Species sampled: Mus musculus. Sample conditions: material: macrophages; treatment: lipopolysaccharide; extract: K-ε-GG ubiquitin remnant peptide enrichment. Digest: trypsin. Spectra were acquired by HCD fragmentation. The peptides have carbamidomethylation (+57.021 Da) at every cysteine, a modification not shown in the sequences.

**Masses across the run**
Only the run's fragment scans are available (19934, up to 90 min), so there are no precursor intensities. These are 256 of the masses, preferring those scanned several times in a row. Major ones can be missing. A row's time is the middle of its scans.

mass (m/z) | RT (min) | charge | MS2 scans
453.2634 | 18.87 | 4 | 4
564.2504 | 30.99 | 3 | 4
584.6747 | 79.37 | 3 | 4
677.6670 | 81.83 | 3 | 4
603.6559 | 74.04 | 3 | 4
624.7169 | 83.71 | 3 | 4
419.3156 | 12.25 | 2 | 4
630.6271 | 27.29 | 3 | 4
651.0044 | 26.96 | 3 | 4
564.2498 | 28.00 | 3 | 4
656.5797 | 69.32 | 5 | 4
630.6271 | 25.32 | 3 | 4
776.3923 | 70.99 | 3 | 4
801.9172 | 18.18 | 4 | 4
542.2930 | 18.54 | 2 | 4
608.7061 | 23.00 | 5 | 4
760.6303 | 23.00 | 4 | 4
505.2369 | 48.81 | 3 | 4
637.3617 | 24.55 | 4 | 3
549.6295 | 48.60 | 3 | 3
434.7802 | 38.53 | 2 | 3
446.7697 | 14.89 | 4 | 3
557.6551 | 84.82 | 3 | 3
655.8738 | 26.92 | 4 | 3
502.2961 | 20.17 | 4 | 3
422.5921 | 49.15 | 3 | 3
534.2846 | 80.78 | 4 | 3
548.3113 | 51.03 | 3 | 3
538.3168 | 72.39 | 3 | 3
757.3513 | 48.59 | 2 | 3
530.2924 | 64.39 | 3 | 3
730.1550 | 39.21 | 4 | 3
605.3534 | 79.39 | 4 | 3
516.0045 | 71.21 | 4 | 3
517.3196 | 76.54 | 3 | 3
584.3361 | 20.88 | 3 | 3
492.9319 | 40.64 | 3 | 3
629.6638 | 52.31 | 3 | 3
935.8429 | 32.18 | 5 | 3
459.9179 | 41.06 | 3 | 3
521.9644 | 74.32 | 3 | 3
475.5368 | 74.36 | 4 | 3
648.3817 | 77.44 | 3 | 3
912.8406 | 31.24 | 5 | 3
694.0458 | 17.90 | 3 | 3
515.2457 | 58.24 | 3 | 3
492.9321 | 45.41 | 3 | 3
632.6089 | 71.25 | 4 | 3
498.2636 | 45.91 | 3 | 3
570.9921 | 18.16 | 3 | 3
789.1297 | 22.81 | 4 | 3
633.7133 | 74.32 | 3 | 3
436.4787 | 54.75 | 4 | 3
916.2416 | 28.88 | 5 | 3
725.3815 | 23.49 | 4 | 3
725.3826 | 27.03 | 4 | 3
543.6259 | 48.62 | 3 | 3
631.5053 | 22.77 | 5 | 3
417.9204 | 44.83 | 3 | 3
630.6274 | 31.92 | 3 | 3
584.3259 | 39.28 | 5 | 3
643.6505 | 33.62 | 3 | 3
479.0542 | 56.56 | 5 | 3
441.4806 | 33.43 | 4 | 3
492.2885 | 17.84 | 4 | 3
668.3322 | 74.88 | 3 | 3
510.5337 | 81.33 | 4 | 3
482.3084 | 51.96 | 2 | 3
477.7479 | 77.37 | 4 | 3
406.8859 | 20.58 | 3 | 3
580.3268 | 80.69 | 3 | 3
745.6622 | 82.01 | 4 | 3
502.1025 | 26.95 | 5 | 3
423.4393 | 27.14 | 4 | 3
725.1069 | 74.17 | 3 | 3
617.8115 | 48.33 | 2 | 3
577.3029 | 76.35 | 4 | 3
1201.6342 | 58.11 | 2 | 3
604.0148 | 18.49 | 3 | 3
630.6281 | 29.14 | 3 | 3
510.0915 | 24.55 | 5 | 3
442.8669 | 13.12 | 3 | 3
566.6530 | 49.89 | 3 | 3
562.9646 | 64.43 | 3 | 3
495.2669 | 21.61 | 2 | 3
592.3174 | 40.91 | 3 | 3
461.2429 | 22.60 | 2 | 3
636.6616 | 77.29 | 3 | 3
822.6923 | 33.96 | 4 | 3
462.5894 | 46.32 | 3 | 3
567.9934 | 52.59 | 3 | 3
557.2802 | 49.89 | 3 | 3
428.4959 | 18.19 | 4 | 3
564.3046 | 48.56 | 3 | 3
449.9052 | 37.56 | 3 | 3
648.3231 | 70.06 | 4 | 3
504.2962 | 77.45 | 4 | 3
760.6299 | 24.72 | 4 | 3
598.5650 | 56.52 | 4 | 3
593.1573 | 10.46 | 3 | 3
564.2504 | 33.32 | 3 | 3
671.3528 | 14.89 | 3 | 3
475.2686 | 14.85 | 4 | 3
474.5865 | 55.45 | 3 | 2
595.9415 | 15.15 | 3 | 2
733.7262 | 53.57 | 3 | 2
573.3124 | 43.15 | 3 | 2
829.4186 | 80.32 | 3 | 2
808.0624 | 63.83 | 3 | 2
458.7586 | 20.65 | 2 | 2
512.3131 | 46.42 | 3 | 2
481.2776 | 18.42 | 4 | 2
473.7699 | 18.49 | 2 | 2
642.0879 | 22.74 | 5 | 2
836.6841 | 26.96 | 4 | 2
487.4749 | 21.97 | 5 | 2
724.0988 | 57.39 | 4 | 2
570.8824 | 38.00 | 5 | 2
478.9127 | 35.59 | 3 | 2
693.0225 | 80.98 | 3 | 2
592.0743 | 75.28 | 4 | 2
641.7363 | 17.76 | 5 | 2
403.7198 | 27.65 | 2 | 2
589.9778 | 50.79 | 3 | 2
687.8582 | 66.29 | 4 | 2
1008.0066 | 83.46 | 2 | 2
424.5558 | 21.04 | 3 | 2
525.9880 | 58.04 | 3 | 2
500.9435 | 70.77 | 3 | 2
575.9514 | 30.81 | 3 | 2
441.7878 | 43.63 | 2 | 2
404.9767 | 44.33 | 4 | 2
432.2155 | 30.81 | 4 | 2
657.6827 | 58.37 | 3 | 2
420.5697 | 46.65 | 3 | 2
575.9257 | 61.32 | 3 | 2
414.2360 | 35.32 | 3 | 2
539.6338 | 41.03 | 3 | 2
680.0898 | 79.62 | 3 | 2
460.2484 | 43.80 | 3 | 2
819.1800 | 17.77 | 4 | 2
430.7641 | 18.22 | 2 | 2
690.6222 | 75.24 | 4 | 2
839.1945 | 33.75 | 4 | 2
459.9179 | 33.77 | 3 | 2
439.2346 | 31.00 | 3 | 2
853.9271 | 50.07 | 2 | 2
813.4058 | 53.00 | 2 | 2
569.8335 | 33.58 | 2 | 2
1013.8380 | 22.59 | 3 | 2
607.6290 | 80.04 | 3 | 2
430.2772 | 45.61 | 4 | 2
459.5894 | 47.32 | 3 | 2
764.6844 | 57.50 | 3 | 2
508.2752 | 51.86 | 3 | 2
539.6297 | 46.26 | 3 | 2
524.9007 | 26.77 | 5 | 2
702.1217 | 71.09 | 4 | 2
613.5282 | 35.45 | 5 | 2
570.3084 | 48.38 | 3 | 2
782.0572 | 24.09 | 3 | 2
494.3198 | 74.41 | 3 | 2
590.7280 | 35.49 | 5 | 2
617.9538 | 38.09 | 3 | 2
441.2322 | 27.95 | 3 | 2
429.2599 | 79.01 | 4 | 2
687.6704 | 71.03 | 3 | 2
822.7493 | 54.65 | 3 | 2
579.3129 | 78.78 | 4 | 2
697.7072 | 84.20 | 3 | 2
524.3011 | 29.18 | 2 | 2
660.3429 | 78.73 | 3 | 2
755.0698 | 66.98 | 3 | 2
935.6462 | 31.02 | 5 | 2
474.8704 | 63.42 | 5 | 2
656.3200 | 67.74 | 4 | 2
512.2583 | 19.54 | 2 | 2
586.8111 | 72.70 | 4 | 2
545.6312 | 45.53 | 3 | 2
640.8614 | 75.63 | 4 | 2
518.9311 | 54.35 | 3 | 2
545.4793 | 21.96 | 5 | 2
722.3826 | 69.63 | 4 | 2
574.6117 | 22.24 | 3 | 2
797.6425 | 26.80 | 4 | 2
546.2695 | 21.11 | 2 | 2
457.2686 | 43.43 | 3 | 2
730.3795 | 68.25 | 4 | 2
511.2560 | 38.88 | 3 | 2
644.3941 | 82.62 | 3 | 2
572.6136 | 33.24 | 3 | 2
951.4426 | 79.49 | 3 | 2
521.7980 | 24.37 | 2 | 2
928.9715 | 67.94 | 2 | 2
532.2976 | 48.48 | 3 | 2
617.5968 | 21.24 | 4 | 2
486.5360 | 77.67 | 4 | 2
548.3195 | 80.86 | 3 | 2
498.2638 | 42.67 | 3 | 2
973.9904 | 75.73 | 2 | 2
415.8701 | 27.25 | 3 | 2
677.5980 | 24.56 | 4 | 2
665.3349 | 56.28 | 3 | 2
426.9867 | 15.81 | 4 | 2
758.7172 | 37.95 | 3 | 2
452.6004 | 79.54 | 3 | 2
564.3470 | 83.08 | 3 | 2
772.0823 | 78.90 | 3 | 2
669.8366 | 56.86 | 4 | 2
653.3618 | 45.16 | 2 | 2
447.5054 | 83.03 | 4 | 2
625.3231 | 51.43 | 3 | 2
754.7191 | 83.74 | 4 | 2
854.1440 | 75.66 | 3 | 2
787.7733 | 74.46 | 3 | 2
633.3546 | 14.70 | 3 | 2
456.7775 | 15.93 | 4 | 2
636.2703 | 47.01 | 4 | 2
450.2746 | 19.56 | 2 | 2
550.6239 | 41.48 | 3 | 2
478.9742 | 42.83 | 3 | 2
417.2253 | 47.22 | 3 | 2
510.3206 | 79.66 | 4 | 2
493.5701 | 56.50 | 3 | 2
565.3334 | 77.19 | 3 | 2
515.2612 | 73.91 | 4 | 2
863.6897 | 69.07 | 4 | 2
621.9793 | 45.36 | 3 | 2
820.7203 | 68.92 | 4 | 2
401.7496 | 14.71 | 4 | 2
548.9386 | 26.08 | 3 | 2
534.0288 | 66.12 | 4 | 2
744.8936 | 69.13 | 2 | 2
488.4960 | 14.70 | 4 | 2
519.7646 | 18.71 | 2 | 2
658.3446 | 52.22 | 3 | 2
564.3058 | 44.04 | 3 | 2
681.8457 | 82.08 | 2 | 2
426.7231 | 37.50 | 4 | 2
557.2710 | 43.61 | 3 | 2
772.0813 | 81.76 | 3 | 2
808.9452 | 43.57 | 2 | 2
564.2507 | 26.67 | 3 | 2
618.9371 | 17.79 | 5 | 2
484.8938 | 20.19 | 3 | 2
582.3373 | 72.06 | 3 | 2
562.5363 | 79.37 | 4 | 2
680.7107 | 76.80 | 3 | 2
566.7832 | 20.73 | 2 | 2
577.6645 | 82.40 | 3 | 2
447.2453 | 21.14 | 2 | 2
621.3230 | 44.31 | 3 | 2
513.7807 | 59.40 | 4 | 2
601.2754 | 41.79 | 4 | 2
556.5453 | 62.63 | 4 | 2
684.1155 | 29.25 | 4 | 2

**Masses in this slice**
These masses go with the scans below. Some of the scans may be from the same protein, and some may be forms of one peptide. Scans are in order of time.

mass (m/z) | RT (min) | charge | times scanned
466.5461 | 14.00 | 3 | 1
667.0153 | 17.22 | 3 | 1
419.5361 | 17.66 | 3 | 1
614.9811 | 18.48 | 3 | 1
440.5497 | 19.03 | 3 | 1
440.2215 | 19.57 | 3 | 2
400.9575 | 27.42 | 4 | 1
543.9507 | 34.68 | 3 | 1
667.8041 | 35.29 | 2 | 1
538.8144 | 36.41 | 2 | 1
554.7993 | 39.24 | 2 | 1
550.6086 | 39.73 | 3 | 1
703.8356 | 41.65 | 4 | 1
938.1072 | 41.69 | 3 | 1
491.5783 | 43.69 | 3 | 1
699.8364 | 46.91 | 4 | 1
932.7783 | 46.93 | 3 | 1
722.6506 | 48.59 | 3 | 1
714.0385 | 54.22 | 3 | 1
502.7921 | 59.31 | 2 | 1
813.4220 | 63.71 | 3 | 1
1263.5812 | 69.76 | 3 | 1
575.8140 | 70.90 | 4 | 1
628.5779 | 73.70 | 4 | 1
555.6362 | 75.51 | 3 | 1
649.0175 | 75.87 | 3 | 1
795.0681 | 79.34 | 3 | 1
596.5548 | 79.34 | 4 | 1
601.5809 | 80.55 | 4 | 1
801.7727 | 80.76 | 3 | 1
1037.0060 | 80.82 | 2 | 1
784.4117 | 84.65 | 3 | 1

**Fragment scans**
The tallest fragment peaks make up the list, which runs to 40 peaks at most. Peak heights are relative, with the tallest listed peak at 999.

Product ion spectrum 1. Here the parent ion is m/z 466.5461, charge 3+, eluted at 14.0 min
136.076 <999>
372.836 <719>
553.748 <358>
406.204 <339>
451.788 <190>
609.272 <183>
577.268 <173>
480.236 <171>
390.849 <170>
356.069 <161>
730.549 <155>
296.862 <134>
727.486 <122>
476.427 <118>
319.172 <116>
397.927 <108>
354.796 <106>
Ion assignments:
136.076  immonium Y
319.172  y3
406.204  y4
480.236  y8²⁺
553.748  y9²⁺
609.272  y10-NH3²⁺
Candidate: YQM[Oxidation]HSSK[GG]SSGR
Confidence in the match: 90%
From: Dual specificity protein kinase CLK1 (Clk1, P22518)

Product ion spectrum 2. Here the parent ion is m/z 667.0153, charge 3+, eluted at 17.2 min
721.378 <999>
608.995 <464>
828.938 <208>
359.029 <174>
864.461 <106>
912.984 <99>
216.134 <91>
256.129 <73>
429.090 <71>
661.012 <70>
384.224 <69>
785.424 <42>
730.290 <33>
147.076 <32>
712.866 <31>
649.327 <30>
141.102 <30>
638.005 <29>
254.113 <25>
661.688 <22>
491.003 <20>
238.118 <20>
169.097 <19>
Ion assignments:
141.102  int. PA-CO
147.076  a2
169.097  int. PA
216.134  int. SK
238.118  int. SPA-H2O
254.113  b3-H2O
256.129  int. SPA
384.224  int. PASK
608.995  y17³⁺
638.005  y18³⁺
661.012  parent-H2O³⁺
712.866  b15²⁺
721.378  y13²⁺
785.424  y14²⁺
828.938  y15²⁺
864.461  y16²⁺
912.984  y17²⁺
Candidate: SSPASKPGSTPSRPSSAK[GG]R
Confidence in the match: 90%
From: Microtubule-associated protein RP/EB family member 2 (Mapre2, Q8R001)

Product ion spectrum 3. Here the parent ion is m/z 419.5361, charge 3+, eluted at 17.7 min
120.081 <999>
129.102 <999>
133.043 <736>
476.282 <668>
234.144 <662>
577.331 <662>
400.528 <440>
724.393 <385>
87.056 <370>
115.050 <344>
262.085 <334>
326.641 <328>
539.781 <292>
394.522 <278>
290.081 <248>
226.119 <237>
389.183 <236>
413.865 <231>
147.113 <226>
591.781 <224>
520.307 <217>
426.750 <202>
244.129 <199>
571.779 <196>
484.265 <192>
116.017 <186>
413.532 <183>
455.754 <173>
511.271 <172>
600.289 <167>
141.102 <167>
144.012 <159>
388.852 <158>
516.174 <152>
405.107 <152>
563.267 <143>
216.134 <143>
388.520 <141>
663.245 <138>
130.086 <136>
Ion assignments:
120.081  immonium F
129.102  y1-H2O
130.086  y1-NH3
133.043  a1
147.113  y1
216.134  y2-H2O
234.144  y2
244.129  int. DK
262.085  a2
290.081  b2
405.107  b3
413.532  parent-H2O³⁺
413.865  parent-NH3³⁺
426.750  y6²⁺
476.282  y3
484.265  y7²⁺
516.174  b4-NH3
539.781  y8-H2O²⁺
577.331  y4
663.245  b5-NH3
724.393  y5
Candidate: CEDKFTK[GG]SK
Confidence in the match: 99%
From: Eukaryotic translation initiation factor 2 subunit 1 (Eif2s1, Q6ZWX6)

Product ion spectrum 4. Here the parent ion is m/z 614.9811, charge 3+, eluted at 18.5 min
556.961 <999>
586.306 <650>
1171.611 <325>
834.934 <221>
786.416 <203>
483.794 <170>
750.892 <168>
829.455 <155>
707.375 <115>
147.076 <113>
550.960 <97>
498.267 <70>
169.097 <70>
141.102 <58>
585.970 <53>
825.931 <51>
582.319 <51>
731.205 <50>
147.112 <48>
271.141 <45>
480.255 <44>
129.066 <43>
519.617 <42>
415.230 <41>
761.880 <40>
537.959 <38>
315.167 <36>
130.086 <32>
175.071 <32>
Against scan 2, the neutral mass is about 156.10 Da lighter. Moved by the same mass, divided by the ion's charge: that scan's y14²⁺ to 707.375 (y13²⁺ here), y15²⁺ to 750.892 (y14²⁺ here), y16²⁺ to 786.416 (y15²⁺ here), y17²⁺ to 834.934 (y16²⁺ here), y17³⁺ to 556.961 (y16³⁺ here).
Ion assignments:
130.086  y1-NH3
141.102  int. PA-CO
147.076  a2
147.112  y1
169.097  int. PA
175.071  b2
415.230  y8²⁺
498.267  int. PASK[GG]
556.961  y16³⁺
585.970  y17³⁺
586.306  y12²⁺
707.375  y13²⁺
750.892  y14²⁺
786.416  y15²⁺
825.931  y16-H2O²⁺
829.455  y8
834.934  y16²⁺
1171.611  y12
Candidate: SSPASK[GG]PGSTPSRPSSAK
Confidence in the match: 90%
From: Microtubule-associated protein RP/EB family member 2 (Mapre2, Q8R001)

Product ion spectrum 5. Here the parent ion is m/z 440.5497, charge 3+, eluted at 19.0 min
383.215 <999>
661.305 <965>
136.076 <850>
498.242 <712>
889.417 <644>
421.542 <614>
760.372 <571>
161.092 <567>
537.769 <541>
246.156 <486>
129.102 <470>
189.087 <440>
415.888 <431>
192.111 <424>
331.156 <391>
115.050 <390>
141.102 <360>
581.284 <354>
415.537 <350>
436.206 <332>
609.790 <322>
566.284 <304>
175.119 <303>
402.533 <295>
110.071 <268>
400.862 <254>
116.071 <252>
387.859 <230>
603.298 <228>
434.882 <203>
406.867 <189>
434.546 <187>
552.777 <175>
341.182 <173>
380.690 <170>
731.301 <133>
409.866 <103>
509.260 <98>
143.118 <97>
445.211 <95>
Ion assignments:
110.071  immonium H
136.076  immonium Y
161.092  a2
175.119  y1
189.087  b2
192.111  y3²⁺
246.156  y2
331.156  y5²⁺
380.690  y6²⁺
383.215  y3
406.867  y9³⁺
434.546  parent-H2O³⁺
434.882  parent-H2O³⁺ iso1
436.206  y7-H2O²⁺
445.211  y7²⁺
498.242  y4
566.284  y8²⁺
609.790  y9²⁺
661.305  y5
760.372  y6
889.417  y7
Candidate: TSK[GG]EVYDHAR
Confidence in the match: 99%
From: E3 ubiquitin-protein ligase MYLIP (Mylip, Q8BM54)

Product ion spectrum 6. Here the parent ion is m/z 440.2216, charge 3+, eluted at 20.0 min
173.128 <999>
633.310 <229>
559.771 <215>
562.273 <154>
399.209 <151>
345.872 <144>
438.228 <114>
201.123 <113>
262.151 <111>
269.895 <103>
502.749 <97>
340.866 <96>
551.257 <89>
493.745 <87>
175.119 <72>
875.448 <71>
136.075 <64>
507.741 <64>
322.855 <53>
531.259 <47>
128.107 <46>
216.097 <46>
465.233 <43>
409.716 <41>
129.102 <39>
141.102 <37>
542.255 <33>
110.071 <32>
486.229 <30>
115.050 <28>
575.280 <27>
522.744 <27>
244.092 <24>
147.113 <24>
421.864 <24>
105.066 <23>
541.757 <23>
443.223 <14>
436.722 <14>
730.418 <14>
Ion assignments:
110.071  immonium H
136.075  immonium Y
173.128  a2
175.119  y1
201.123  b2
216.097  int. NE-CO
244.092  int. NE
262.151  y2
399.209  y3
438.228  y6²⁺
443.223  int. EK[GG]A
486.229  int. NEK[GG]
493.745  y7-H2O²⁺
502.749  y7²⁺
551.257  y8-NH3²⁺
559.771  y8²⁺
562.273  y4
633.310  y5
875.448  y6
Candidate: SINEK[GG]AYHSR
Confidence in the match: 99%
From: Dual specificity protein kinase CLK1 (Clk1, P22518)

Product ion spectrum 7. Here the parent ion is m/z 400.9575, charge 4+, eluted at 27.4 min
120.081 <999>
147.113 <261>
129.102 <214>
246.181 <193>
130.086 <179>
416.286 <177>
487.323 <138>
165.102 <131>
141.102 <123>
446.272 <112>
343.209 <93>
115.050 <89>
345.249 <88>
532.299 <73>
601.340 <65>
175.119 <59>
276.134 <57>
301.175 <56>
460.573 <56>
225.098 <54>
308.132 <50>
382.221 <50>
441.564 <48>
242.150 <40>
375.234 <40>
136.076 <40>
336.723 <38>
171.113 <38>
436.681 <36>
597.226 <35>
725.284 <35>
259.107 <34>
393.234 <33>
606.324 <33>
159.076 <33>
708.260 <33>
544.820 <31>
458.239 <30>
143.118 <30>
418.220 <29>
Ion assignments:
120.081  immonium F
129.102  y1-H2O
130.086  y1-NH3
143.118  int. AV-CO
147.113  y1
171.113  int. AV
225.098  int. SH
242.150  int. AAV
246.181  y2
259.107  b2-NH3
276.134  b2
308.132  b5²⁺
345.249  y3
416.286  y4
436.681  b8²⁺
487.323  y5
Candidate: FQSHDAADK[GG]AAVVK
Confidence in the match: 99%
From: Heterogeneous nuclear ribonucleoprotein A0 (Hnrnpa0, Q9CX86)

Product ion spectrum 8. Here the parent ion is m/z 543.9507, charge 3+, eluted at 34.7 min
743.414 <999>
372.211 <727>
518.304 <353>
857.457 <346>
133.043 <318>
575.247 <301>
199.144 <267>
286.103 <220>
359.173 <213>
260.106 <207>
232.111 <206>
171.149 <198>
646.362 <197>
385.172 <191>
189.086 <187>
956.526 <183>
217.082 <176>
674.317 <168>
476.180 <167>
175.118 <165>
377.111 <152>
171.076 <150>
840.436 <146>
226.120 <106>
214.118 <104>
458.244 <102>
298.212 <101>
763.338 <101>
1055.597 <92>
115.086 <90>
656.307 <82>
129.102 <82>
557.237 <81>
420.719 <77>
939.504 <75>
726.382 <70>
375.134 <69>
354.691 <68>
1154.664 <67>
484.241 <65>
Ion assignments:
133.043  immonium C(cam)
171.149  int. VV-CO
175.118  y1
189.086  a2
199.144  int. VV
214.118  int. VN
217.082  b2
226.120  int. PQ
232.111  int. CV-CO
260.106  int. CV
298.212  int. VVV
359.173  int. CVV
372.211  y5²⁺
375.134  int. DCV
377.111  b3
420.719  y6-NH3²⁺
458.244  int. CVVV
476.180  b4
518.304  y3
557.237  b5-H2O
575.247  b5
646.362  y4
656.307  b6-H2O
674.317  b6
726.382  y5-NH3
743.414  y5
840.436  y6-NH3
857.457  y6
939.504  y7-NH3
956.526  y7
1055.597  y8
1154.664  y9
Candidate: TDCVVVVNPQTK[GG]R
Confidence in the match: 99%
From: Heterogeneous nuclear ribonucleoprotein A0 (Hnrnpa0, Q9CX86)

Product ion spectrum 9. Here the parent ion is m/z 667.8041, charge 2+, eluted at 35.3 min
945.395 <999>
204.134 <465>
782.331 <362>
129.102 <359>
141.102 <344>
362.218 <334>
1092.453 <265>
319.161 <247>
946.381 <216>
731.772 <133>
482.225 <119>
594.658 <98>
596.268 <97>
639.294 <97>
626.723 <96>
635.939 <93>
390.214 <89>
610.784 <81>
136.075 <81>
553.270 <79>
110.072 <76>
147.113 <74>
Ion assignments:
129.102  y1-H2O
136.075  immonium Y
147.113  y1
204.134  y2
319.161  y3
362.218  a2
390.214  b2
482.225  y4
596.268  y5
782.331  y7
945.395  y8
Candidate: K[GG]FYDANYDGK
Confidence in the match: 99%
From: Microtubule-associated protein RP/EB family member 2 (Mapre2, Q8R001)

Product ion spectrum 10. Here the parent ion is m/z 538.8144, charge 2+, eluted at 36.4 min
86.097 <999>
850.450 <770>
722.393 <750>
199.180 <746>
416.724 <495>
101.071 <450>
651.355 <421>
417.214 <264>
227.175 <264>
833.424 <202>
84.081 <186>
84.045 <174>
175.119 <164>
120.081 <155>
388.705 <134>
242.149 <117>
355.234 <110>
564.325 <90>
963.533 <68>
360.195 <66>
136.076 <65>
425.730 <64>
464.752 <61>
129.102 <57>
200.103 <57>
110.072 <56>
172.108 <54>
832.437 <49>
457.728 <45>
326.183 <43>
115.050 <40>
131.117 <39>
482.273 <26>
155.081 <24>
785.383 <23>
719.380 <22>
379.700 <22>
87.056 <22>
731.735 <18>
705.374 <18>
Ion assignments:
84.045  immonium Q-NH3
86.097  immonium L/I
101.071  immonium Q
120.081  immonium F
172.108  int. QA-CO
175.119  y1
199.180  a2
200.103  int. QA
227.175  b2
242.149  int. LQ
326.183  y4²⁺
355.234  b3
416.724  y6-H2O²⁺
417.214  y6-NH3²⁺
425.730  y6²⁺
482.273  y7²⁺
564.325  y3
651.355  y4
705.374  y5-NH3
722.393  y5
832.437  y6-H2O
833.424  y6-NH3
850.450  y6
963.533  y7
Candidate: LLQASFK[GG]R
Confidence in the match: 99%
From: Microtubule-associated protein RP/EB family member 2 (Mapre2, Q8R001)

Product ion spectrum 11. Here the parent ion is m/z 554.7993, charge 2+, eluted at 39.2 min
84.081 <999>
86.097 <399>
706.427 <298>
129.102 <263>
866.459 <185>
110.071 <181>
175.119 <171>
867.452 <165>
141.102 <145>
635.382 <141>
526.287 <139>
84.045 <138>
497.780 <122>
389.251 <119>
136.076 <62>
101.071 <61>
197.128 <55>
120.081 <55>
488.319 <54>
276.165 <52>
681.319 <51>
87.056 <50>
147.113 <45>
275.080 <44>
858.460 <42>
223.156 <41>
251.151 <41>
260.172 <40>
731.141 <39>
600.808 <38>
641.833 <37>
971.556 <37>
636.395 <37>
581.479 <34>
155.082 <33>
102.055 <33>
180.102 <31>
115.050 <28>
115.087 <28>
Ion assignments:
86.097  immonium L/I
120.081  immonium F
175.119  y1
276.165  y2
389.251  y3
488.319  y4
635.382  y5
706.427  y6
866.459  y7
Candidate: K[GG]CAFVLTR
Confidence in the match: 99%
From: N-acylglucosamine 2-epimerase (Renbp, P82343)

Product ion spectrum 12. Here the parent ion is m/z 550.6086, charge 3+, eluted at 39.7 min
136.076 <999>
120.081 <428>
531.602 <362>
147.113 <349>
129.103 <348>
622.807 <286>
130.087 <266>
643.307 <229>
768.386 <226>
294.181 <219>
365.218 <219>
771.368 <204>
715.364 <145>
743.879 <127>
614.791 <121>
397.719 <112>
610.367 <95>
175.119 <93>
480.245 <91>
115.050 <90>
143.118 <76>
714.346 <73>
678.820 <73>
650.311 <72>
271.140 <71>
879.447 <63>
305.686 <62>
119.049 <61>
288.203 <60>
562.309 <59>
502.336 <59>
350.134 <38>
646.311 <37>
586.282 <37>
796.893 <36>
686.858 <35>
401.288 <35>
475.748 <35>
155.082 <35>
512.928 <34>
Ion assignments:
120.081  immonium F
129.103  y1-H2O
130.087  y1-NH3
136.076  immonium Y
147.113  y1
155.082  int. PG
294.181  y2
350.134  int. AYD
365.218  y3
480.245  y4
562.309  b3
622.807  y11²⁺
643.307  y5
678.820  b11²⁺
714.346  y6
743.879  y12²⁺
771.368  y7
879.447  b6
Candidate: YK[GG]RPGYGAYDAFK
Confidence in the match: 99%
From: Eukaryotic translation initiation factor 2 subunit 1 (Eif2s1, Q6ZWX6)

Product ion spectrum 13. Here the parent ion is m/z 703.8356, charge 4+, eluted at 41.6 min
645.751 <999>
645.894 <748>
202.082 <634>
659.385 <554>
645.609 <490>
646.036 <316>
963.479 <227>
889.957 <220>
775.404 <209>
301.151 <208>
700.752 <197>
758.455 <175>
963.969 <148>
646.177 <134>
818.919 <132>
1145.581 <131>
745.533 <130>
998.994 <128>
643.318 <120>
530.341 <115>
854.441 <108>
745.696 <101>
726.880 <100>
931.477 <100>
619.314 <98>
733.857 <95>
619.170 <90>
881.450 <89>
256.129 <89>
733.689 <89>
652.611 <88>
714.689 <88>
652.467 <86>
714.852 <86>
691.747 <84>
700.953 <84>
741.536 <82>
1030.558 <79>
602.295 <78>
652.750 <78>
Ion assignments:
202.082  b2
256.129  int. ASP
301.151  b3
530.341  y3
659.385  y4
726.880  y12²⁺
758.455  y5
775.404  y13²⁺
818.919  y14²⁺
854.441  y15²⁺
881.450  y16-NH3²⁺
889.957  y16²⁺
931.477  y17-CH4SO²⁺
963.479  y17²⁺
998.994  y18²⁺
1030.558  y8
1145.581  y9
Candidate: SNVEEADAAM[Oxidation]AASPHAVDGNTVELK[GG]R
Confidence in the match: 99%
From: Heterogeneous nuclear ribonucleoprotein A0 (Hnrnpa0, Q9CX86)

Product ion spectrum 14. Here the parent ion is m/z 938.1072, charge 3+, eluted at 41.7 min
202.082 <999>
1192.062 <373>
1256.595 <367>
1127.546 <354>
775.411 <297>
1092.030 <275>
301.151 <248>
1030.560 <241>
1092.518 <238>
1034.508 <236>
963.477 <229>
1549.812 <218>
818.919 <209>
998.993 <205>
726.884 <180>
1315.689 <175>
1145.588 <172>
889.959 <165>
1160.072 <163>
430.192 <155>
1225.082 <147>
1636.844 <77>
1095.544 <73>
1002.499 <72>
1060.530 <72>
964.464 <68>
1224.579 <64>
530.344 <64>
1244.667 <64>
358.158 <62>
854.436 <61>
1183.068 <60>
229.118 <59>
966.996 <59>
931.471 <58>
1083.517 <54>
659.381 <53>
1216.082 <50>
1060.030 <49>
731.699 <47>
The same neutral mass as scan 13, in a different charge state and at about the same time. Shared peaks include that scan's y9, y12²⁺, y13²⁺, y14²⁺, y15²⁺, y16²⁺, y17²⁺ and y18²⁺.
Ion assignments:
202.082  b2
229.118  int. VE
301.151  b3
358.158  int. VEE
430.192  b4
530.344  y3
659.381  y4
726.884  y12²⁺
775.411  y13²⁺
818.919  y14²⁺
854.436  y15²⁺
889.959  y16²⁺
931.471  y17-CH4SO²⁺
963.477  y17²⁺
966.996  y18-CH4SO²⁺
998.993  y18²⁺
1030.560  y8
1034.508  y19²⁺
1060.030  y20-CH4SO²⁺
1060.530  y20-CH4SO²⁺ iso1
1083.517  y20-NH3²⁺
1092.030  y20²⁺
1095.544  y21-CH4SO²⁺
1127.546  y21²⁺
1145.588  y9
1160.072  y22-CH4SO²⁺
1183.068  y22-H2O²⁺
1192.062  y22²⁺
1244.667  y10
1256.595  y23²⁺
1315.689  y11
1549.812  y13
1636.844  y14
Candidate: SNVEEADAAM[Oxidation]AASPHAVDGNTVELK[GG]R
Confidence in the match: 99%
From: Heterogeneous nuclear ribonucleoprotein A0 (Hnrnpa0, Q9CX86)

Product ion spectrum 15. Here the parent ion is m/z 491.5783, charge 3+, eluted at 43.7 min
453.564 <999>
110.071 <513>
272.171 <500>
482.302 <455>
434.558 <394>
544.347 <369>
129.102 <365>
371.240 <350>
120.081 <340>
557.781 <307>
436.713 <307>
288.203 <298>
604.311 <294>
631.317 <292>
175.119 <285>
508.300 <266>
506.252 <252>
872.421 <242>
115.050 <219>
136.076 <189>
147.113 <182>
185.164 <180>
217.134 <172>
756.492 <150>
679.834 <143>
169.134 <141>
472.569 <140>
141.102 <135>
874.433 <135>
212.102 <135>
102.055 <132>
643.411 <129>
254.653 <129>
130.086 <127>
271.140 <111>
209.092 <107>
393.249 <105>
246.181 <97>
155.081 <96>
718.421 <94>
Ion assignments:
110.071  immonium H
115.050  b2
120.081  immonium F
155.081  int. GP
175.119  y1
212.102  b3
254.653  y4²⁺
272.171  y2
371.240  y3
436.713  y7²⁺
453.564  y10³⁺
472.569  y11³⁺
508.300  y4
557.781  y8²⁺
631.317  y9²⁺
872.421  y7
Candidate: GGPFK[GG]GCFHVPR
Confidence in the match: 99%
From: N-acylglucosamine 2-epimerase (Renbp, P82343)

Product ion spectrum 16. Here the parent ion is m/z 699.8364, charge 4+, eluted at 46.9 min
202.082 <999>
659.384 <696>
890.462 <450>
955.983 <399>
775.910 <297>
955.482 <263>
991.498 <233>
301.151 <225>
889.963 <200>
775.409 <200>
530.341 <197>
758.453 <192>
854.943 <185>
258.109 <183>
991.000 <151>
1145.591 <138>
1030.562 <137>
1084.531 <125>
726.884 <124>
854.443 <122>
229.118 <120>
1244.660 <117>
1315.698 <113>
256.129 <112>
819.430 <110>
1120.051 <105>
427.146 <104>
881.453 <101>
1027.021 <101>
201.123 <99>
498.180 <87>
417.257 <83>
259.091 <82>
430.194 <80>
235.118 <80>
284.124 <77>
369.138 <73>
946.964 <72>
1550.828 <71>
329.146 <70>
Relative to scan 14, this peptide measures about 15.98 Da lighter. Shared peaks include scan 14's y8, y9, y10, y11, y12²⁺, y13²⁺, y15²⁺ and y16²⁺. Shifted by that mass, divided by the ion's charge: that scan's y17²⁺ to 955.482, y18²⁺ to 991.000.
Ion assignments:
201.123  int. TV
202.082  b2
229.118  int. VE
235.118  int. PH
256.129  int. ASP
258.109  int. ADA
259.091  int. EE
284.124  b3-NH3
301.151  b3
329.146  int. ADAA
417.257  y2
430.194  b4
530.341  y3
659.384  y4
726.884  y12²⁺
758.453  y5
775.409  y13²⁺
775.910  y13²⁺ iso1
854.443  y15²⁺
854.943  y15²⁺ iso1
881.453  y16-NH3²⁺
889.963  y16²⁺
946.964  y17-NH3²⁺
955.482  y17²⁺
955.983  y17²⁺ iso1
991.000  y18²⁺
991.498  y18²⁺ iso1
1030.562  y8
1145.591  y9
1244.660  y10
1315.698  y11
Candidate: SNVEEADAAMAASPHAVDGNTVELK[GG]R
Confidence in the match: 99%
From: Heterogeneous nuclear ribonucleoprotein A0 (Hnrnpa0, Q9CX86)

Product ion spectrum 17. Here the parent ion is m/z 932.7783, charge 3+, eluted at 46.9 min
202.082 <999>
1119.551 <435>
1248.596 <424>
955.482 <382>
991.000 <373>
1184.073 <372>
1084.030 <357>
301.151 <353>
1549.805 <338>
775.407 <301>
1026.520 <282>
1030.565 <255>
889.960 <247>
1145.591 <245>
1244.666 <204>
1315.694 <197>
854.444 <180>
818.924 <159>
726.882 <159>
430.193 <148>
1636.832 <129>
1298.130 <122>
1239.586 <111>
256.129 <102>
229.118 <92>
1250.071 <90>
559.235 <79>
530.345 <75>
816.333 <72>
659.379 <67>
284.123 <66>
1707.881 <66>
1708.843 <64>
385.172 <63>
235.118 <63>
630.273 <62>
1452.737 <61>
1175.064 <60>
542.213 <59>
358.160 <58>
Same neutral mass as scan 16, in a different charge state and at about the same time. Shared peaks include scan 16's y10, y11, y12²⁺, y13²⁺, y15²⁺, y16²⁺, y17²⁺ and y18²⁺.
Ion assignments:
202.082  b2
229.118  int. VE
235.118  int. PH
256.129  int. ASP
284.123  b3-NH3
301.151  b3
358.160  int. VEE
430.193  b4
530.345  y3
542.213  b5-NH3
559.235  b5
630.273  b6
659.379  y4
726.882  y12²⁺
775.407  y13²⁺
816.333  b8
818.924  y14²⁺
854.444  y15²⁺
889.960  y16²⁺
955.482  y17²⁺
991.000  y18²⁺
1026.520  y19²⁺
1030.565  y8
1084.030  y20²⁺
1119.551  y21²⁺
1145.591  y9
1175.064  y22-H2O²⁺
1184.073  y22²⁺
1239.586  y23-H2O²⁺
1244.666  y10
1248.596  y23²⁺
1298.130  y24²⁺
1315.694  y11
1549.805  y13
1636.832  y14
1707.881  y15
Candidate: SNVEEADAAMAASPHAVDGNTVELK[GG]R
Confidence in the match: 99%
From: Heterogeneous nuclear ribonucleoprotein A0 (Hnrnpa0, Q9CX86)

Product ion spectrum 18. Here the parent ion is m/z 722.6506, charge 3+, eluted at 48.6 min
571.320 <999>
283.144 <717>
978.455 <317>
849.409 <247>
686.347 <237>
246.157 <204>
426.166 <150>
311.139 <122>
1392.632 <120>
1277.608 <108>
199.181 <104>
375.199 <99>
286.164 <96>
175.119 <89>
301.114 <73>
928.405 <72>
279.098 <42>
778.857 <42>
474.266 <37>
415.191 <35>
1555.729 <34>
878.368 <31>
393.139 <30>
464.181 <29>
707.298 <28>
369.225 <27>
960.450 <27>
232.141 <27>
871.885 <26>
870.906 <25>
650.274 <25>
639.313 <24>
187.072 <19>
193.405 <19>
Ion assignments:
175.119  y1
187.072  int. DA
246.157  y2
279.098  int. YD
283.144  a2
286.164  y5²⁺
301.114  int. DAN
311.139  b2
375.199  y3
393.139  int. NYD
415.191  int. DGK[GG]
426.166  b3
464.181  int. YDAN
474.266  y4
571.320  y5
639.313  y10²⁺
650.274  b10-H2O²⁺
686.347  y6
849.409  y7
870.906  y14²⁺
928.405  y15²⁺
960.450  y8-H2O
978.455  y8
1277.608  y10
1392.632  y11
Candidate: FYDANYDGK[GG]EYDPVEAR
Confidence in the match: 99%
From: Microtubule-associated protein RP/EB family member 2 (Mapre2, Q8R001)

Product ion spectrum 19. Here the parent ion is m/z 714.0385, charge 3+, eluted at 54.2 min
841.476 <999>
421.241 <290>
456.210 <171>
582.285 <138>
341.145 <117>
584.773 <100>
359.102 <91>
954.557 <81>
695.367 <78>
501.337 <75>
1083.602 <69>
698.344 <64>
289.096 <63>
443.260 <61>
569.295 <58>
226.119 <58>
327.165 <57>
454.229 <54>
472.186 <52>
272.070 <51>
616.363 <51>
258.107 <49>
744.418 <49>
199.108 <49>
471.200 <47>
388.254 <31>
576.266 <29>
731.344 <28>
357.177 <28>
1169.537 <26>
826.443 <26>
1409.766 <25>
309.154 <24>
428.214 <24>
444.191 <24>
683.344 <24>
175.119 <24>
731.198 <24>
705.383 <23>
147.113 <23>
Ion assignments:
147.113  y1
199.108  int. PT
226.119  int. PQ
258.107  int. QE
272.070  b2-NH3
289.096  b2
309.154  int. PTQ-H2O
327.165  int. PTQ
341.145  int. PQD
357.177  b5-H2O²⁺
359.102  b3-NH3
388.254  y3
421.241  y7²⁺
443.260  int. SLK[GG]
454.229  int. IPQD
456.210  int. PTQE
471.200  b4-H2O
472.186  b4-NH3
501.337  y4
569.295  int. PTQEI
582.285  int. PQDLQ
584.773  b9-H2O²⁺
616.363  y5
695.367  int. PQDLQI
705.383  y12²⁺
731.344  b5
744.418  y6
841.476  y7
954.557  y8
1083.602  y9
1409.766  y12
Candidate: QCSLK[GG]PTQEIPQDLQIK
Confidence in the match: 99%
From: Mixed lineage kinase domain-like protein (Mlkl, Q9D2Y4)

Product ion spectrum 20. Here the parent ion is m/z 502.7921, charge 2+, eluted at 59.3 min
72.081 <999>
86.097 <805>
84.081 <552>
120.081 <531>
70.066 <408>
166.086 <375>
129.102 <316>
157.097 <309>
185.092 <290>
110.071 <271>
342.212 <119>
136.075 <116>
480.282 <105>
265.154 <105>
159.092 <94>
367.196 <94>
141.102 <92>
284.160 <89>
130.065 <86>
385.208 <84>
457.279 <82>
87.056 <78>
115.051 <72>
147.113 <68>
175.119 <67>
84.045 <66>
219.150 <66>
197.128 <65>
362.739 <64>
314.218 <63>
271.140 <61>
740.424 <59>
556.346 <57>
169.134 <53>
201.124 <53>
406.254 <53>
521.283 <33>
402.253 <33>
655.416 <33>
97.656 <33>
Ion assignments:
70.066  immonium P
72.081  immonium V
86.097  immonium L/I
120.081  immonium F
157.097  a2
166.086  y1
169.134  int. PV-CO
185.092  b2
197.128  int. PV
201.124  int. VT
265.154  y2
284.160  b3
314.218  int. K[GG]V-CO
342.212  int. K[GG]V
367.196  b4-H2O
385.208  b4
457.279  int. TIK[GG]
480.282  b5-H2O
556.346  int. VTIK[GG]
740.424  b6
Candidate: SPVTIK[GG]VF
Confidence in the match: 99%
From: Mixed lineage kinase domain-like protein (Mlkl, Q9D2Y4)

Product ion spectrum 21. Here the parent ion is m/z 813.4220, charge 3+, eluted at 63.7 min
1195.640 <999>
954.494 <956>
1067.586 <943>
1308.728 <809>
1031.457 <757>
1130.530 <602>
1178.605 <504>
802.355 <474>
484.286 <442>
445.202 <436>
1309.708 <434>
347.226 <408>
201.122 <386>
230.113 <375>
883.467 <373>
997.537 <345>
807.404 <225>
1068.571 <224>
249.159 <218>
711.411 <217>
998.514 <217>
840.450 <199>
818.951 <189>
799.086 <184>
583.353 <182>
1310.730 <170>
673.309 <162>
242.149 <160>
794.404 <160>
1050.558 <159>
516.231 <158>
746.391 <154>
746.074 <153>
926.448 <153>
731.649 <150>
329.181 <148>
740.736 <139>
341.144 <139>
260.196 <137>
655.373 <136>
Ion assignments:
201.122  int. SL
230.113  int. TQ
242.149  int. IQ
260.196  y2
329.181  int. TQV
347.226  y3
445.202  b3
484.286  y4
516.231  b8²⁺
583.353  y5
673.309  b5
711.411  y6
802.355  b6
807.404  parent-H2O³⁺
818.951  y14²⁺
840.450  y7
883.467  y15²⁺
954.494  y8
997.537  y17²⁺
1031.457  b8
1050.558  y9-NH3
1067.586  y9
1130.530  b9
1178.605  y10-NH3
1195.640  y10
1308.728  y11
Candidate: SDK[GG]DLETQVIQLNEQVHSLK
Confidence in the match: 99%
From: Microtubule-associated protein RP/EB family member 2 (Mapre2, Q8R001)

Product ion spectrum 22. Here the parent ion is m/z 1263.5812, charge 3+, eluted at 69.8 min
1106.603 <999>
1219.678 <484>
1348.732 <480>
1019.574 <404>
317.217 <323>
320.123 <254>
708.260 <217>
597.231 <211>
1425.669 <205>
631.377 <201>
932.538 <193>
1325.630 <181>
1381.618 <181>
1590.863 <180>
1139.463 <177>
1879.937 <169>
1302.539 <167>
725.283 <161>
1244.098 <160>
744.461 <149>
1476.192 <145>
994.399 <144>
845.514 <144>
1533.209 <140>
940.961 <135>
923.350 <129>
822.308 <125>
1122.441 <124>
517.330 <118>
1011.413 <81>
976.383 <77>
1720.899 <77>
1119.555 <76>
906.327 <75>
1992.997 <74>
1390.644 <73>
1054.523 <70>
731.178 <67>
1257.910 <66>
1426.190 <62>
Ion assignments:
317.217  y3
320.123  b3
517.330  y5
597.231  b5
631.377  y6
708.260  b6-NH3
725.283  b6
744.461  y7
822.308  b7-NH3
845.514  y8
923.350  b8-NH3
932.538  y9
994.399  b9-NH3
1011.413  b9
1019.574  y10
1054.523  y18²⁺
1106.603  y11
1122.441  b10-NH3
1139.463  b10
1219.678  y12
1244.098  y21²⁺
1257.910  parent-NH3³⁺
1302.539  b11
1325.630  y22²⁺
1348.732  y13
1590.863  y14
1879.937  y16
1992.997  y17
Candidate: FGDYNQNTAQYSYEDLCEK[GG]ELSSSTLNSIVAK
Confidence in the match: 99%
From: E3 ubiquitin-protein ligase MYLIP (Mylip, Q8BM54)

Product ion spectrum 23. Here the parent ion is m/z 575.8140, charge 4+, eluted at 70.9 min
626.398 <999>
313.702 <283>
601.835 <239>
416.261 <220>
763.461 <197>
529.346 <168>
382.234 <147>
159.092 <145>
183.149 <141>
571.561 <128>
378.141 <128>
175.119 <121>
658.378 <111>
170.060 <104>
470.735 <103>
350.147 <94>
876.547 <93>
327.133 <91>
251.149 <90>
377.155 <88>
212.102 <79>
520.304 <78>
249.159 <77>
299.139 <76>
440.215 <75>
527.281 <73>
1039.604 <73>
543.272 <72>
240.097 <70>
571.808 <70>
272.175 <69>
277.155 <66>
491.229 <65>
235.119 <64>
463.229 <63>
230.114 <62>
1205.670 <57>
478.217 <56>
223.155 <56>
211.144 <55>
Ion assignments:
159.092  immonium W
175.119  y1
183.149  int. PI-CO
211.144  int. PI
223.155  int. HL-CO
230.114  a2
235.119  int. HP
240.097  b2-H2O
249.159  int. LY-CO
251.149  int. HL
277.155  int. LY
299.139  int. YY-CO
313.702  y5²⁺
327.133  int. YY
350.147  int. YW
377.155  b3-H2O
378.141  b3-NH3
382.234  y6²⁺
416.261  y3
440.215  int. LYY
491.229  b4-NH3
520.304  y8²⁺
529.346  y4
571.561  parent-NH3⁴⁺
571.808  parent-NH3⁴⁺ iso1
601.835  y9²⁺
626.398  y5
658.378  y10²⁺
763.461  y6
876.547  y7
1039.604  y8
Candidate: QEHLKYWLYYLHPILQR
Confidence in the match: 99%
From: Beta-1,4-galactosyltransferase 1 (B4galt1, P15535)

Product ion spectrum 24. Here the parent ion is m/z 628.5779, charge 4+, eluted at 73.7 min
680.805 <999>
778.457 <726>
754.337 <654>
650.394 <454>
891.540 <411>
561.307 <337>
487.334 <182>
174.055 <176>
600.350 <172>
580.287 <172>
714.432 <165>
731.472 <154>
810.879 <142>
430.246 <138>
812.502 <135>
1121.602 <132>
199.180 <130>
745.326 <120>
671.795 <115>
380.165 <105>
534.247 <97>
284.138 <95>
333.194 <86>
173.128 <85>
Ion assignments:
380.165  b3
487.334  y4
534.247  b5
650.394  y5
671.795  b12-H2O²⁺
680.805  b12²⁺
745.326  b13-H2O²⁺
754.337  b13²⁺
778.457  y6
810.879  b14²⁺
891.540  y7
Candidate: HQNPGHTLEAGW[Dioxidation]FLLQYALRK
Confidence in the match: 35%
Not ruled out: something unlisted (prob. 65%)
From: N-acylglucosamine 2-epimerase (Renbp, P82343), if the peptide is right

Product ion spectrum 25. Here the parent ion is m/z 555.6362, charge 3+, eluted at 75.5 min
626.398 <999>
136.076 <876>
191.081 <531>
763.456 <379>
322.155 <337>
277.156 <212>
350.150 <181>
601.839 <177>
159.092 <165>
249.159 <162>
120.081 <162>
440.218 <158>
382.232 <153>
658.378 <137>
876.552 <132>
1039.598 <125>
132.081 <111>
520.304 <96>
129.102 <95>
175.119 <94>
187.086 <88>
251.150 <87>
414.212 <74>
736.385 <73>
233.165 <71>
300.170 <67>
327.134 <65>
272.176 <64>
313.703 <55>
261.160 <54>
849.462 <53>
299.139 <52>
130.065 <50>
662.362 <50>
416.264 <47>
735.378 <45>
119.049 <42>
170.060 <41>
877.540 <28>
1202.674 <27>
Relative to scan 23, the neutral mass is about 635.34 Da lighter. The peaks in common include scan 23's y5, y5²⁺, y6, y6²⁺, y8, y8²⁺, y9²⁺ and y10²⁺.
Ion assignments:
136.076  immonium Y
159.092  immonium W
175.119  y1
249.159  int. LY-CO
251.150  int. LH
272.176  int. WL-CO
277.156  int. LY
299.139  int. YY-CO
300.170  int. WL
313.703  y5²⁺
322.155  a2
327.134  int. YY
350.150  b2
382.232  y6²⁺
414.212  int. YLH
416.264  y3
440.218  int. LYY
520.304  y8²⁺
601.839  y9²⁺
626.398  y5
658.378  y10²⁺
763.456  y6
1039.598  y8
1202.674  y9
Candidate: YWLYYLHPILQR
Confidence in the match: 99%
From: Beta-1,4-galactosyltransferase 1 (B4galt1, P15535)

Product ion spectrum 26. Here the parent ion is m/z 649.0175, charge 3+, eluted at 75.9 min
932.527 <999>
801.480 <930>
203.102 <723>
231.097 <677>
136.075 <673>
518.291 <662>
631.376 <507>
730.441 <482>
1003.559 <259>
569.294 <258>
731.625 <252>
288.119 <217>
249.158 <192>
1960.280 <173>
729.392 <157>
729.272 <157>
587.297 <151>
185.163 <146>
Ion assignments:
203.102  a2
231.097  b2
288.119  b3
518.291  y3
569.294  b6-H2O
587.297  b6
631.376  y4
730.441  y5
801.480  y6
932.527  y7
1003.559  y8
Candidate: TEGLSVLNQAMAVIK[GG]EK
Confidence in the match: 99%
From: Eukaryotic translation initiation factor 2 subunit 1 (Eif2s1, Q6ZWX6)

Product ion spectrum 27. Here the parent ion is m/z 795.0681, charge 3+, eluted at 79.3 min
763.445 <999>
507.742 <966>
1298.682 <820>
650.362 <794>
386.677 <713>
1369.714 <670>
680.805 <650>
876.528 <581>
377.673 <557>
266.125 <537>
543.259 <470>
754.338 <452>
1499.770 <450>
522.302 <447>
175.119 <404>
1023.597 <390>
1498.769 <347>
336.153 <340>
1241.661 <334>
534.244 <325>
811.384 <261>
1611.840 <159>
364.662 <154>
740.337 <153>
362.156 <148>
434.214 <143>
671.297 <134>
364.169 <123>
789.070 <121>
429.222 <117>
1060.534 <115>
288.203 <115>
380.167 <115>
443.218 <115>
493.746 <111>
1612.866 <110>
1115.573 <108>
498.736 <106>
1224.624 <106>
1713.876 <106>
Ion assignments:
175.119  y1
266.125  b2
288.203  y2
336.153  b6²⁺
362.156  b3-H2O
377.673  b7-H2O²⁺
380.167  b3
386.677  b7²⁺
434.214  b8-H2O²⁺
443.218  b8²⁺
498.736  b9-H2O²⁺
507.742  b9²⁺
522.302  y4
534.244  b5
543.259  b10²⁺
650.362  y5
671.297  b6
680.805  b12²⁺
754.338  b13²⁺
763.445  y6
789.070  parent-H2O³⁺
876.528  y7
1023.597  y8
1224.624  y9-NH3
1241.661  y9
1298.682  y10
1369.714  y11
1498.769  y12
1499.770  y12 iso1
1611.840  y13
Candidate: HQNPGHTLEAGW[Dioxidation]FLLQYALR
Confidence in the match: 90%
From: N-acylglucosamine 2-epimerase (Renbp, P82343)

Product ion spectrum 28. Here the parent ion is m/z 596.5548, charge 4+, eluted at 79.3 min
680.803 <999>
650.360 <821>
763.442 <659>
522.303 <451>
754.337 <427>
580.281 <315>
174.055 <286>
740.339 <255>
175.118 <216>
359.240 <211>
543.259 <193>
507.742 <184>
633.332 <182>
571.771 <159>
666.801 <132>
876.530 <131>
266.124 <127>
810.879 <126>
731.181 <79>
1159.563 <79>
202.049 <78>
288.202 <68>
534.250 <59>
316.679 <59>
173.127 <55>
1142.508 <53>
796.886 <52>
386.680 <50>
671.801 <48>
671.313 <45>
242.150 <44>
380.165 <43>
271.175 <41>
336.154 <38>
Same neutral mass as scan 27, in a different charge state and at about the same time. Recurring here: that scan's b12²⁺, b13²⁺, y1, y2, y4, y5, y6 and y7.
Ion assignments:
175.118  y1
242.150  int. LQ
266.124  b2
271.175  y2-NH3
288.202  y2
336.154  b6²⁺
359.240  y3
380.165  b3
386.680  b7²⁺
507.742  b9²⁺
522.303  y4
543.259  b10²⁺
571.771  b11²⁺
633.332  y5-NH3
650.360  y5
671.801  b12-H2O²⁺
680.803  b12²⁺
754.337  b13²⁺
763.442  y6
810.879  b14²⁺
876.530  y7
Candidate: HQNPGHTLEAGW[Dioxidation]FLLQYALR
Confidence in the match: 90%
From: N-acylglucosamine 2-epimerase (Renbp, P82343)

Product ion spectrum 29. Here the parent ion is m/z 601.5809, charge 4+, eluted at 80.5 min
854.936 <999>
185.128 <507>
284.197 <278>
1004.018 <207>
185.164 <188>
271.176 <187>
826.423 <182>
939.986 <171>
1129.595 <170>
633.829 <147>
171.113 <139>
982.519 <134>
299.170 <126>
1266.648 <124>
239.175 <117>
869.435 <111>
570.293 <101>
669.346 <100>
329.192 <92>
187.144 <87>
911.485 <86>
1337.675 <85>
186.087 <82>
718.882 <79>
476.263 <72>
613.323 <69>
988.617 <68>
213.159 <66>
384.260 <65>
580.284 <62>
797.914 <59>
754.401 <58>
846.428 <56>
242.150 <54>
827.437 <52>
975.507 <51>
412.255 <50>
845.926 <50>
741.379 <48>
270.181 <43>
Ion assignments:
171.113  int. AV
185.128  b2
185.164  int. VI-CO
186.087  int. GAG
213.159  int. VI
242.150  int. LQ
270.181  int. VIG
284.197  b3
299.170  int. IGAG
329.192  y3
476.263  y4
570.293  y16³⁺
613.323  y5
633.829  y10²⁺
669.346  y11²⁺
718.882  y12²⁺
741.379  y6
754.401  y13²⁺
797.914  y14²⁺
826.423  y15²⁺
845.926  y16-H2O²⁺
846.428  y16-NH3²⁺
854.936  y16²⁺
869.435  y7
911.485  y17²⁺
939.986  y18²⁺
975.507  y19²⁺
982.519  y8
1004.018  y20²⁺
1129.595  y9
1266.648  y10
1337.675  y11
Candidate: IAVIGAGIGGSAVAHFLQQHFGPR
Confidence in the match: 99%
From: Prenylcysteine oxidase 1-like (Pcyox1l, Q8C7K6)

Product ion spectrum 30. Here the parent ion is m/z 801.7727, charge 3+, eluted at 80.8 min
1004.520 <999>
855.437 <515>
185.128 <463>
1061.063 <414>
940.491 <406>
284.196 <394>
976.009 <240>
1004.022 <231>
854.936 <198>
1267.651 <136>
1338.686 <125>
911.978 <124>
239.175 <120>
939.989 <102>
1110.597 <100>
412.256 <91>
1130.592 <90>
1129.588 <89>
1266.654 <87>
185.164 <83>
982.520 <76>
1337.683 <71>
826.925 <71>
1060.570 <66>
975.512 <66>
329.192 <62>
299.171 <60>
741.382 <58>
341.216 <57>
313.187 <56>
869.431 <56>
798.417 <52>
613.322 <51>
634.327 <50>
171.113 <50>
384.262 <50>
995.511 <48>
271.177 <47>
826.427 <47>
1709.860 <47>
The same neutral mass as scan 29, at another charge and at about the same time. Shared peaks include scan 29's y9, y10, y11, y15²⁺, y16²⁺, y18²⁺, y19²⁺ and y20²⁺.
Ion assignments:
185.128  b2
284.196  b3
299.171  int. IGAG
329.192  y3
341.216  int. AVIG
613.322  y5
741.382  y6
826.427  y15²⁺
826.925  y15²⁺ iso1
854.936  y16²⁺
869.431  y7
939.989  y18²⁺
975.512  y19²⁺
982.520  y8
995.511  y20-NH3²⁺
1004.022  y20²⁺
1060.570  y21²⁺
1129.588  y9
1130.592  y9 iso1
1266.654  y10
1337.683  y11
Candidate: IAVIGAGIGGSAVAHFLQQHFGPR
Confidence in the match: 99%
From: Prenylcysteine oxidase 1-like (Pcyox1l, Q8C7K6)

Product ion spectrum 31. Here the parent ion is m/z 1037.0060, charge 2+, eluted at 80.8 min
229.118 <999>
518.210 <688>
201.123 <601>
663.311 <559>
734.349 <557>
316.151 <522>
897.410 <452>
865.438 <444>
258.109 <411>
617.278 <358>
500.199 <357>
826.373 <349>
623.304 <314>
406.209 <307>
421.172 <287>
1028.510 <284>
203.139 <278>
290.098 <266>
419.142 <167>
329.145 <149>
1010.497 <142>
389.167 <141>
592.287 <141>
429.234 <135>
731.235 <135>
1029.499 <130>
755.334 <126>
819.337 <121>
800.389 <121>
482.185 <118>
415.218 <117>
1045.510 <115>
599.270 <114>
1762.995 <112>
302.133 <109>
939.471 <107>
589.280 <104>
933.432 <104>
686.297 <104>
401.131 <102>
Ion assignments:
201.123  a2
203.139  y2
229.118  b2
258.109  int. GEA
290.098  int. SSD
302.133  int. SDV
316.151  b3
329.145  int. GEAA
389.167  int. SSDV
406.209  int. YK[GG]
415.218  int. VSDL
419.142  int. ESSD
421.172  int. YGEA
429.234  int. SDLL
500.199  b5-H2O
518.210  b5
589.280  a6
599.270  b6-H2O
617.278  b6
623.304  y6
686.297  b7-H2O
819.337  b8
865.438  y7
1010.497  y8-H2O
1028.510  y8
1045.510  b10
Candidate: VESSDVSDLLYK[GG]YGEAAL
Confidence in the match: 99%
From: Proteasome subunit beta type-8 (Psmb8, P28063)

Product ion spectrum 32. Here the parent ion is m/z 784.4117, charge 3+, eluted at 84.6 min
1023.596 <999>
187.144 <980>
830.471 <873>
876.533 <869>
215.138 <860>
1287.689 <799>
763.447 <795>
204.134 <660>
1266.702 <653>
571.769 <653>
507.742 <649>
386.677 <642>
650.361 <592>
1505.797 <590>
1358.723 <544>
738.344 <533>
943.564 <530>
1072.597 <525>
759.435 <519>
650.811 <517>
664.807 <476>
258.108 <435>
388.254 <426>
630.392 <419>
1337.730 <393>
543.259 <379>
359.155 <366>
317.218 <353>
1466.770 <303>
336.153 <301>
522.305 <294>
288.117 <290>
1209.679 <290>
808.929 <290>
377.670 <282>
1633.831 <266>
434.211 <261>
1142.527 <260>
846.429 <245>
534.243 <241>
Relative to scan 27, the neutral mass is about 31.97 Da lighter. Recurring here: scan 27's b7²⁺, b9²⁺, b10²⁺, y4, y5, y6, y7 and y8. Shifted by that mass, divided by the ion's charge: that scan's b12²⁺ to 664.807, b13²⁺ to 738.344, y9 to 1209.679, y10 to 1266.702, y11 to 1337.730.
Ion assignments:
187.144  int. TL-CO
215.138  int. TL
258.108  int. EAG
336.153  b6²⁺
377.670  b7-H2O²⁺
386.677  b7²⁺
434.211  b8-H2O²⁺
507.742  b9²⁺
522.305  y4
534.243  b5
543.259  b10²⁺
571.769  b11²⁺
650.361  y5
664.807  b12²⁺
738.344  b13²⁺
763.447  y6
876.533  y7
1023.596  y8
1142.527  b11
1209.679  y9
1266.702  y10
1337.730  y11
1466.770  y12
Candidate: HQNPGHTLEAGWFLLQYALR
Confidence in the match: 90%
From: N-acylglucosamine 2-epimerase (Renbp, P82343)

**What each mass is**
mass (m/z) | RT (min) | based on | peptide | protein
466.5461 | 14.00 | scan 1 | YQM[Oxidation]HSSK[GG]SSGR | Clk1
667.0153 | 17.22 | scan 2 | SSPASKPGSTPSRPSSAK[GG]R | Mapre2
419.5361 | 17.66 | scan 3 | CEDKFTK[GG]SK | Eif2s1
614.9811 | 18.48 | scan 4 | SSPASK[GG]PGSTPSRPSSAK | Mapre2
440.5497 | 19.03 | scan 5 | TSK[GG]EVYDHAR | Mylip
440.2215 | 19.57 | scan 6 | SINEK[GG]AYHSR | Clk1
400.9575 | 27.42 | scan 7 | FQSHDAADK[GG]AAVVK | Hnrnpa0
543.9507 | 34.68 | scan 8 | TDCVVVVNPQTK[GG]R | Hnrnpa0
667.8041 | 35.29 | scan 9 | K[GG]FYDANYDGK | Mapre2
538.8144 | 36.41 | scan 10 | LLQASFK[GG]R | Mapre2
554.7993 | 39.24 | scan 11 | K[GG]CAFVLTR | Renbp
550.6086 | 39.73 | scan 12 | YK[GG]RPGYGAYDAFK | Eif2s1
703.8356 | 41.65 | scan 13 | SNVEEADAAM[Oxidation]AASPHAVDGNTVELK[GG]R | Hnrnpa0
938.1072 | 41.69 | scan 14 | SNVEEADAAM[Oxidation]AASPHAVDGNTVELK[GG]R | Hnrnpa0
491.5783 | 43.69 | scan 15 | GGPFK[GG]GCFHVPR | Renbp
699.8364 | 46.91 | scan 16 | SNVEEADAAMAASPHAVDGNTVELK[GG]R | Hnrnpa0
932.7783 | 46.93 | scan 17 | SNVEEADAAMAASPHAVDGNTVELK[GG]R | Hnrnpa0
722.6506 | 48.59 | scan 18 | FYDANYDGK[GG]EYDPVEAR | Mapre2
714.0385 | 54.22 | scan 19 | QCSLK[GG]PTQEIPQDLQIK | Mlkl
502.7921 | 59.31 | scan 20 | SPVTIK[GG]VF | Mlkl
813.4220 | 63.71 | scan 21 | SDK[GG]DLETQVIQLNEQVHSLK | Mapre2
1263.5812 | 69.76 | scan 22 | FGDYNQNTAQYSYEDLCEK[GG]ELSSSTLNSIVAK | Mylip
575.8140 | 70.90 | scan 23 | QEHLKYWLYYLHPILQR | B4galt1
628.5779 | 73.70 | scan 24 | HQNPGHTLEAGW[Dioxidation]FLLQYALRK (only a guess) | Renbp, if the peptide is right
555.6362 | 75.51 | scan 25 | YWLYYLHPILQR | B4galt1
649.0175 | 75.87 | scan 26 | TEGLSVLNQAMAVIK[GG]EK | Eif2s1
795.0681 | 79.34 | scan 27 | HQNPGHTLEAGW[Dioxidation]FLLQYALR | Renbp
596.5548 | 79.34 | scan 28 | HQNPGHTLEAGW[Dioxidation]FLLQYALR | Renbp
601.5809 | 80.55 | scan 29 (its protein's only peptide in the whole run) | IAVIGAGIGGSAVAHFLQQHFGPR | Pcyox1l (rests on one peptide)
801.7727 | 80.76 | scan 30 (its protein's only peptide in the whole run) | IAVIGAGIGGSAVAHFLQQHFGPR | Pcyox1l (rests on one peptide)
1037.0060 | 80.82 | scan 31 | VESSDVSDLLYK[GG]YGEAAL | Psmb8
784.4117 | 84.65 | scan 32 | HQNPGHTLEAGWFLLQYALR | Renbp

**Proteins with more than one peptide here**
- Scans 1 and 6: 2 peptides of Dual specificity protein kinase CLK1 (Clk1, P22518). These scans cover residues 61-70 and 96-106 of its 483 residues.
- Scans 2, 4, 9, 10, 18 and 21: 6 peptides of Microtubule-associated protein RP/EB family member 2 (Mapre2, Q8R001). These scans cover residues 119-126, 155-172, 207-225 and 235-254 of its 326 residues.
- Scans 3, 12 and 26: 3 peptides of Eukaryotic translation initiation factor 2 subunit 1 (Eif2s1, Q6ZWX6). These scans cover residues 98-106, 142-154 and 245-261 of its 315 residues.
- Scans 5 and 22: 2 peptides of E3 ubiquitin-protein ligase MYLIP (Mylip, Q8BM54). These scans cover residues 128-159 and 318-327 of its 445 residues.
- Scans 7, 8, 13, 14, 16 and 17: 3 peptides of Heterogeneous nuclear ribonucleoprotein A0 (Hnrnpa0, Q9CX86). These scans cover residues 34-46, 56-81 and 146-159 of its 305 residues.
- Scans 11, 15, 27, 28 and 32: 3 peptides of N-acylglucosamine 2-epimerase (Renbp, P82343). These scans cover residues 103-110, 243-262 and 374-385 of its 419 residues. Scan 24 may belong here too.
- Scans 19 and 20: 2 peptides of Mixed lineage kinase domain-like protein (Mlkl, Q9D2Y4). These scans cover residues 168-184 and 214-221 of its 472 residues.
- Scans 23 and 25: 2 peptides of Beta-1,4-galactosyltransferase 1 (B4galt1, P15535). These scans cover residues 189-205 of its 399 residues.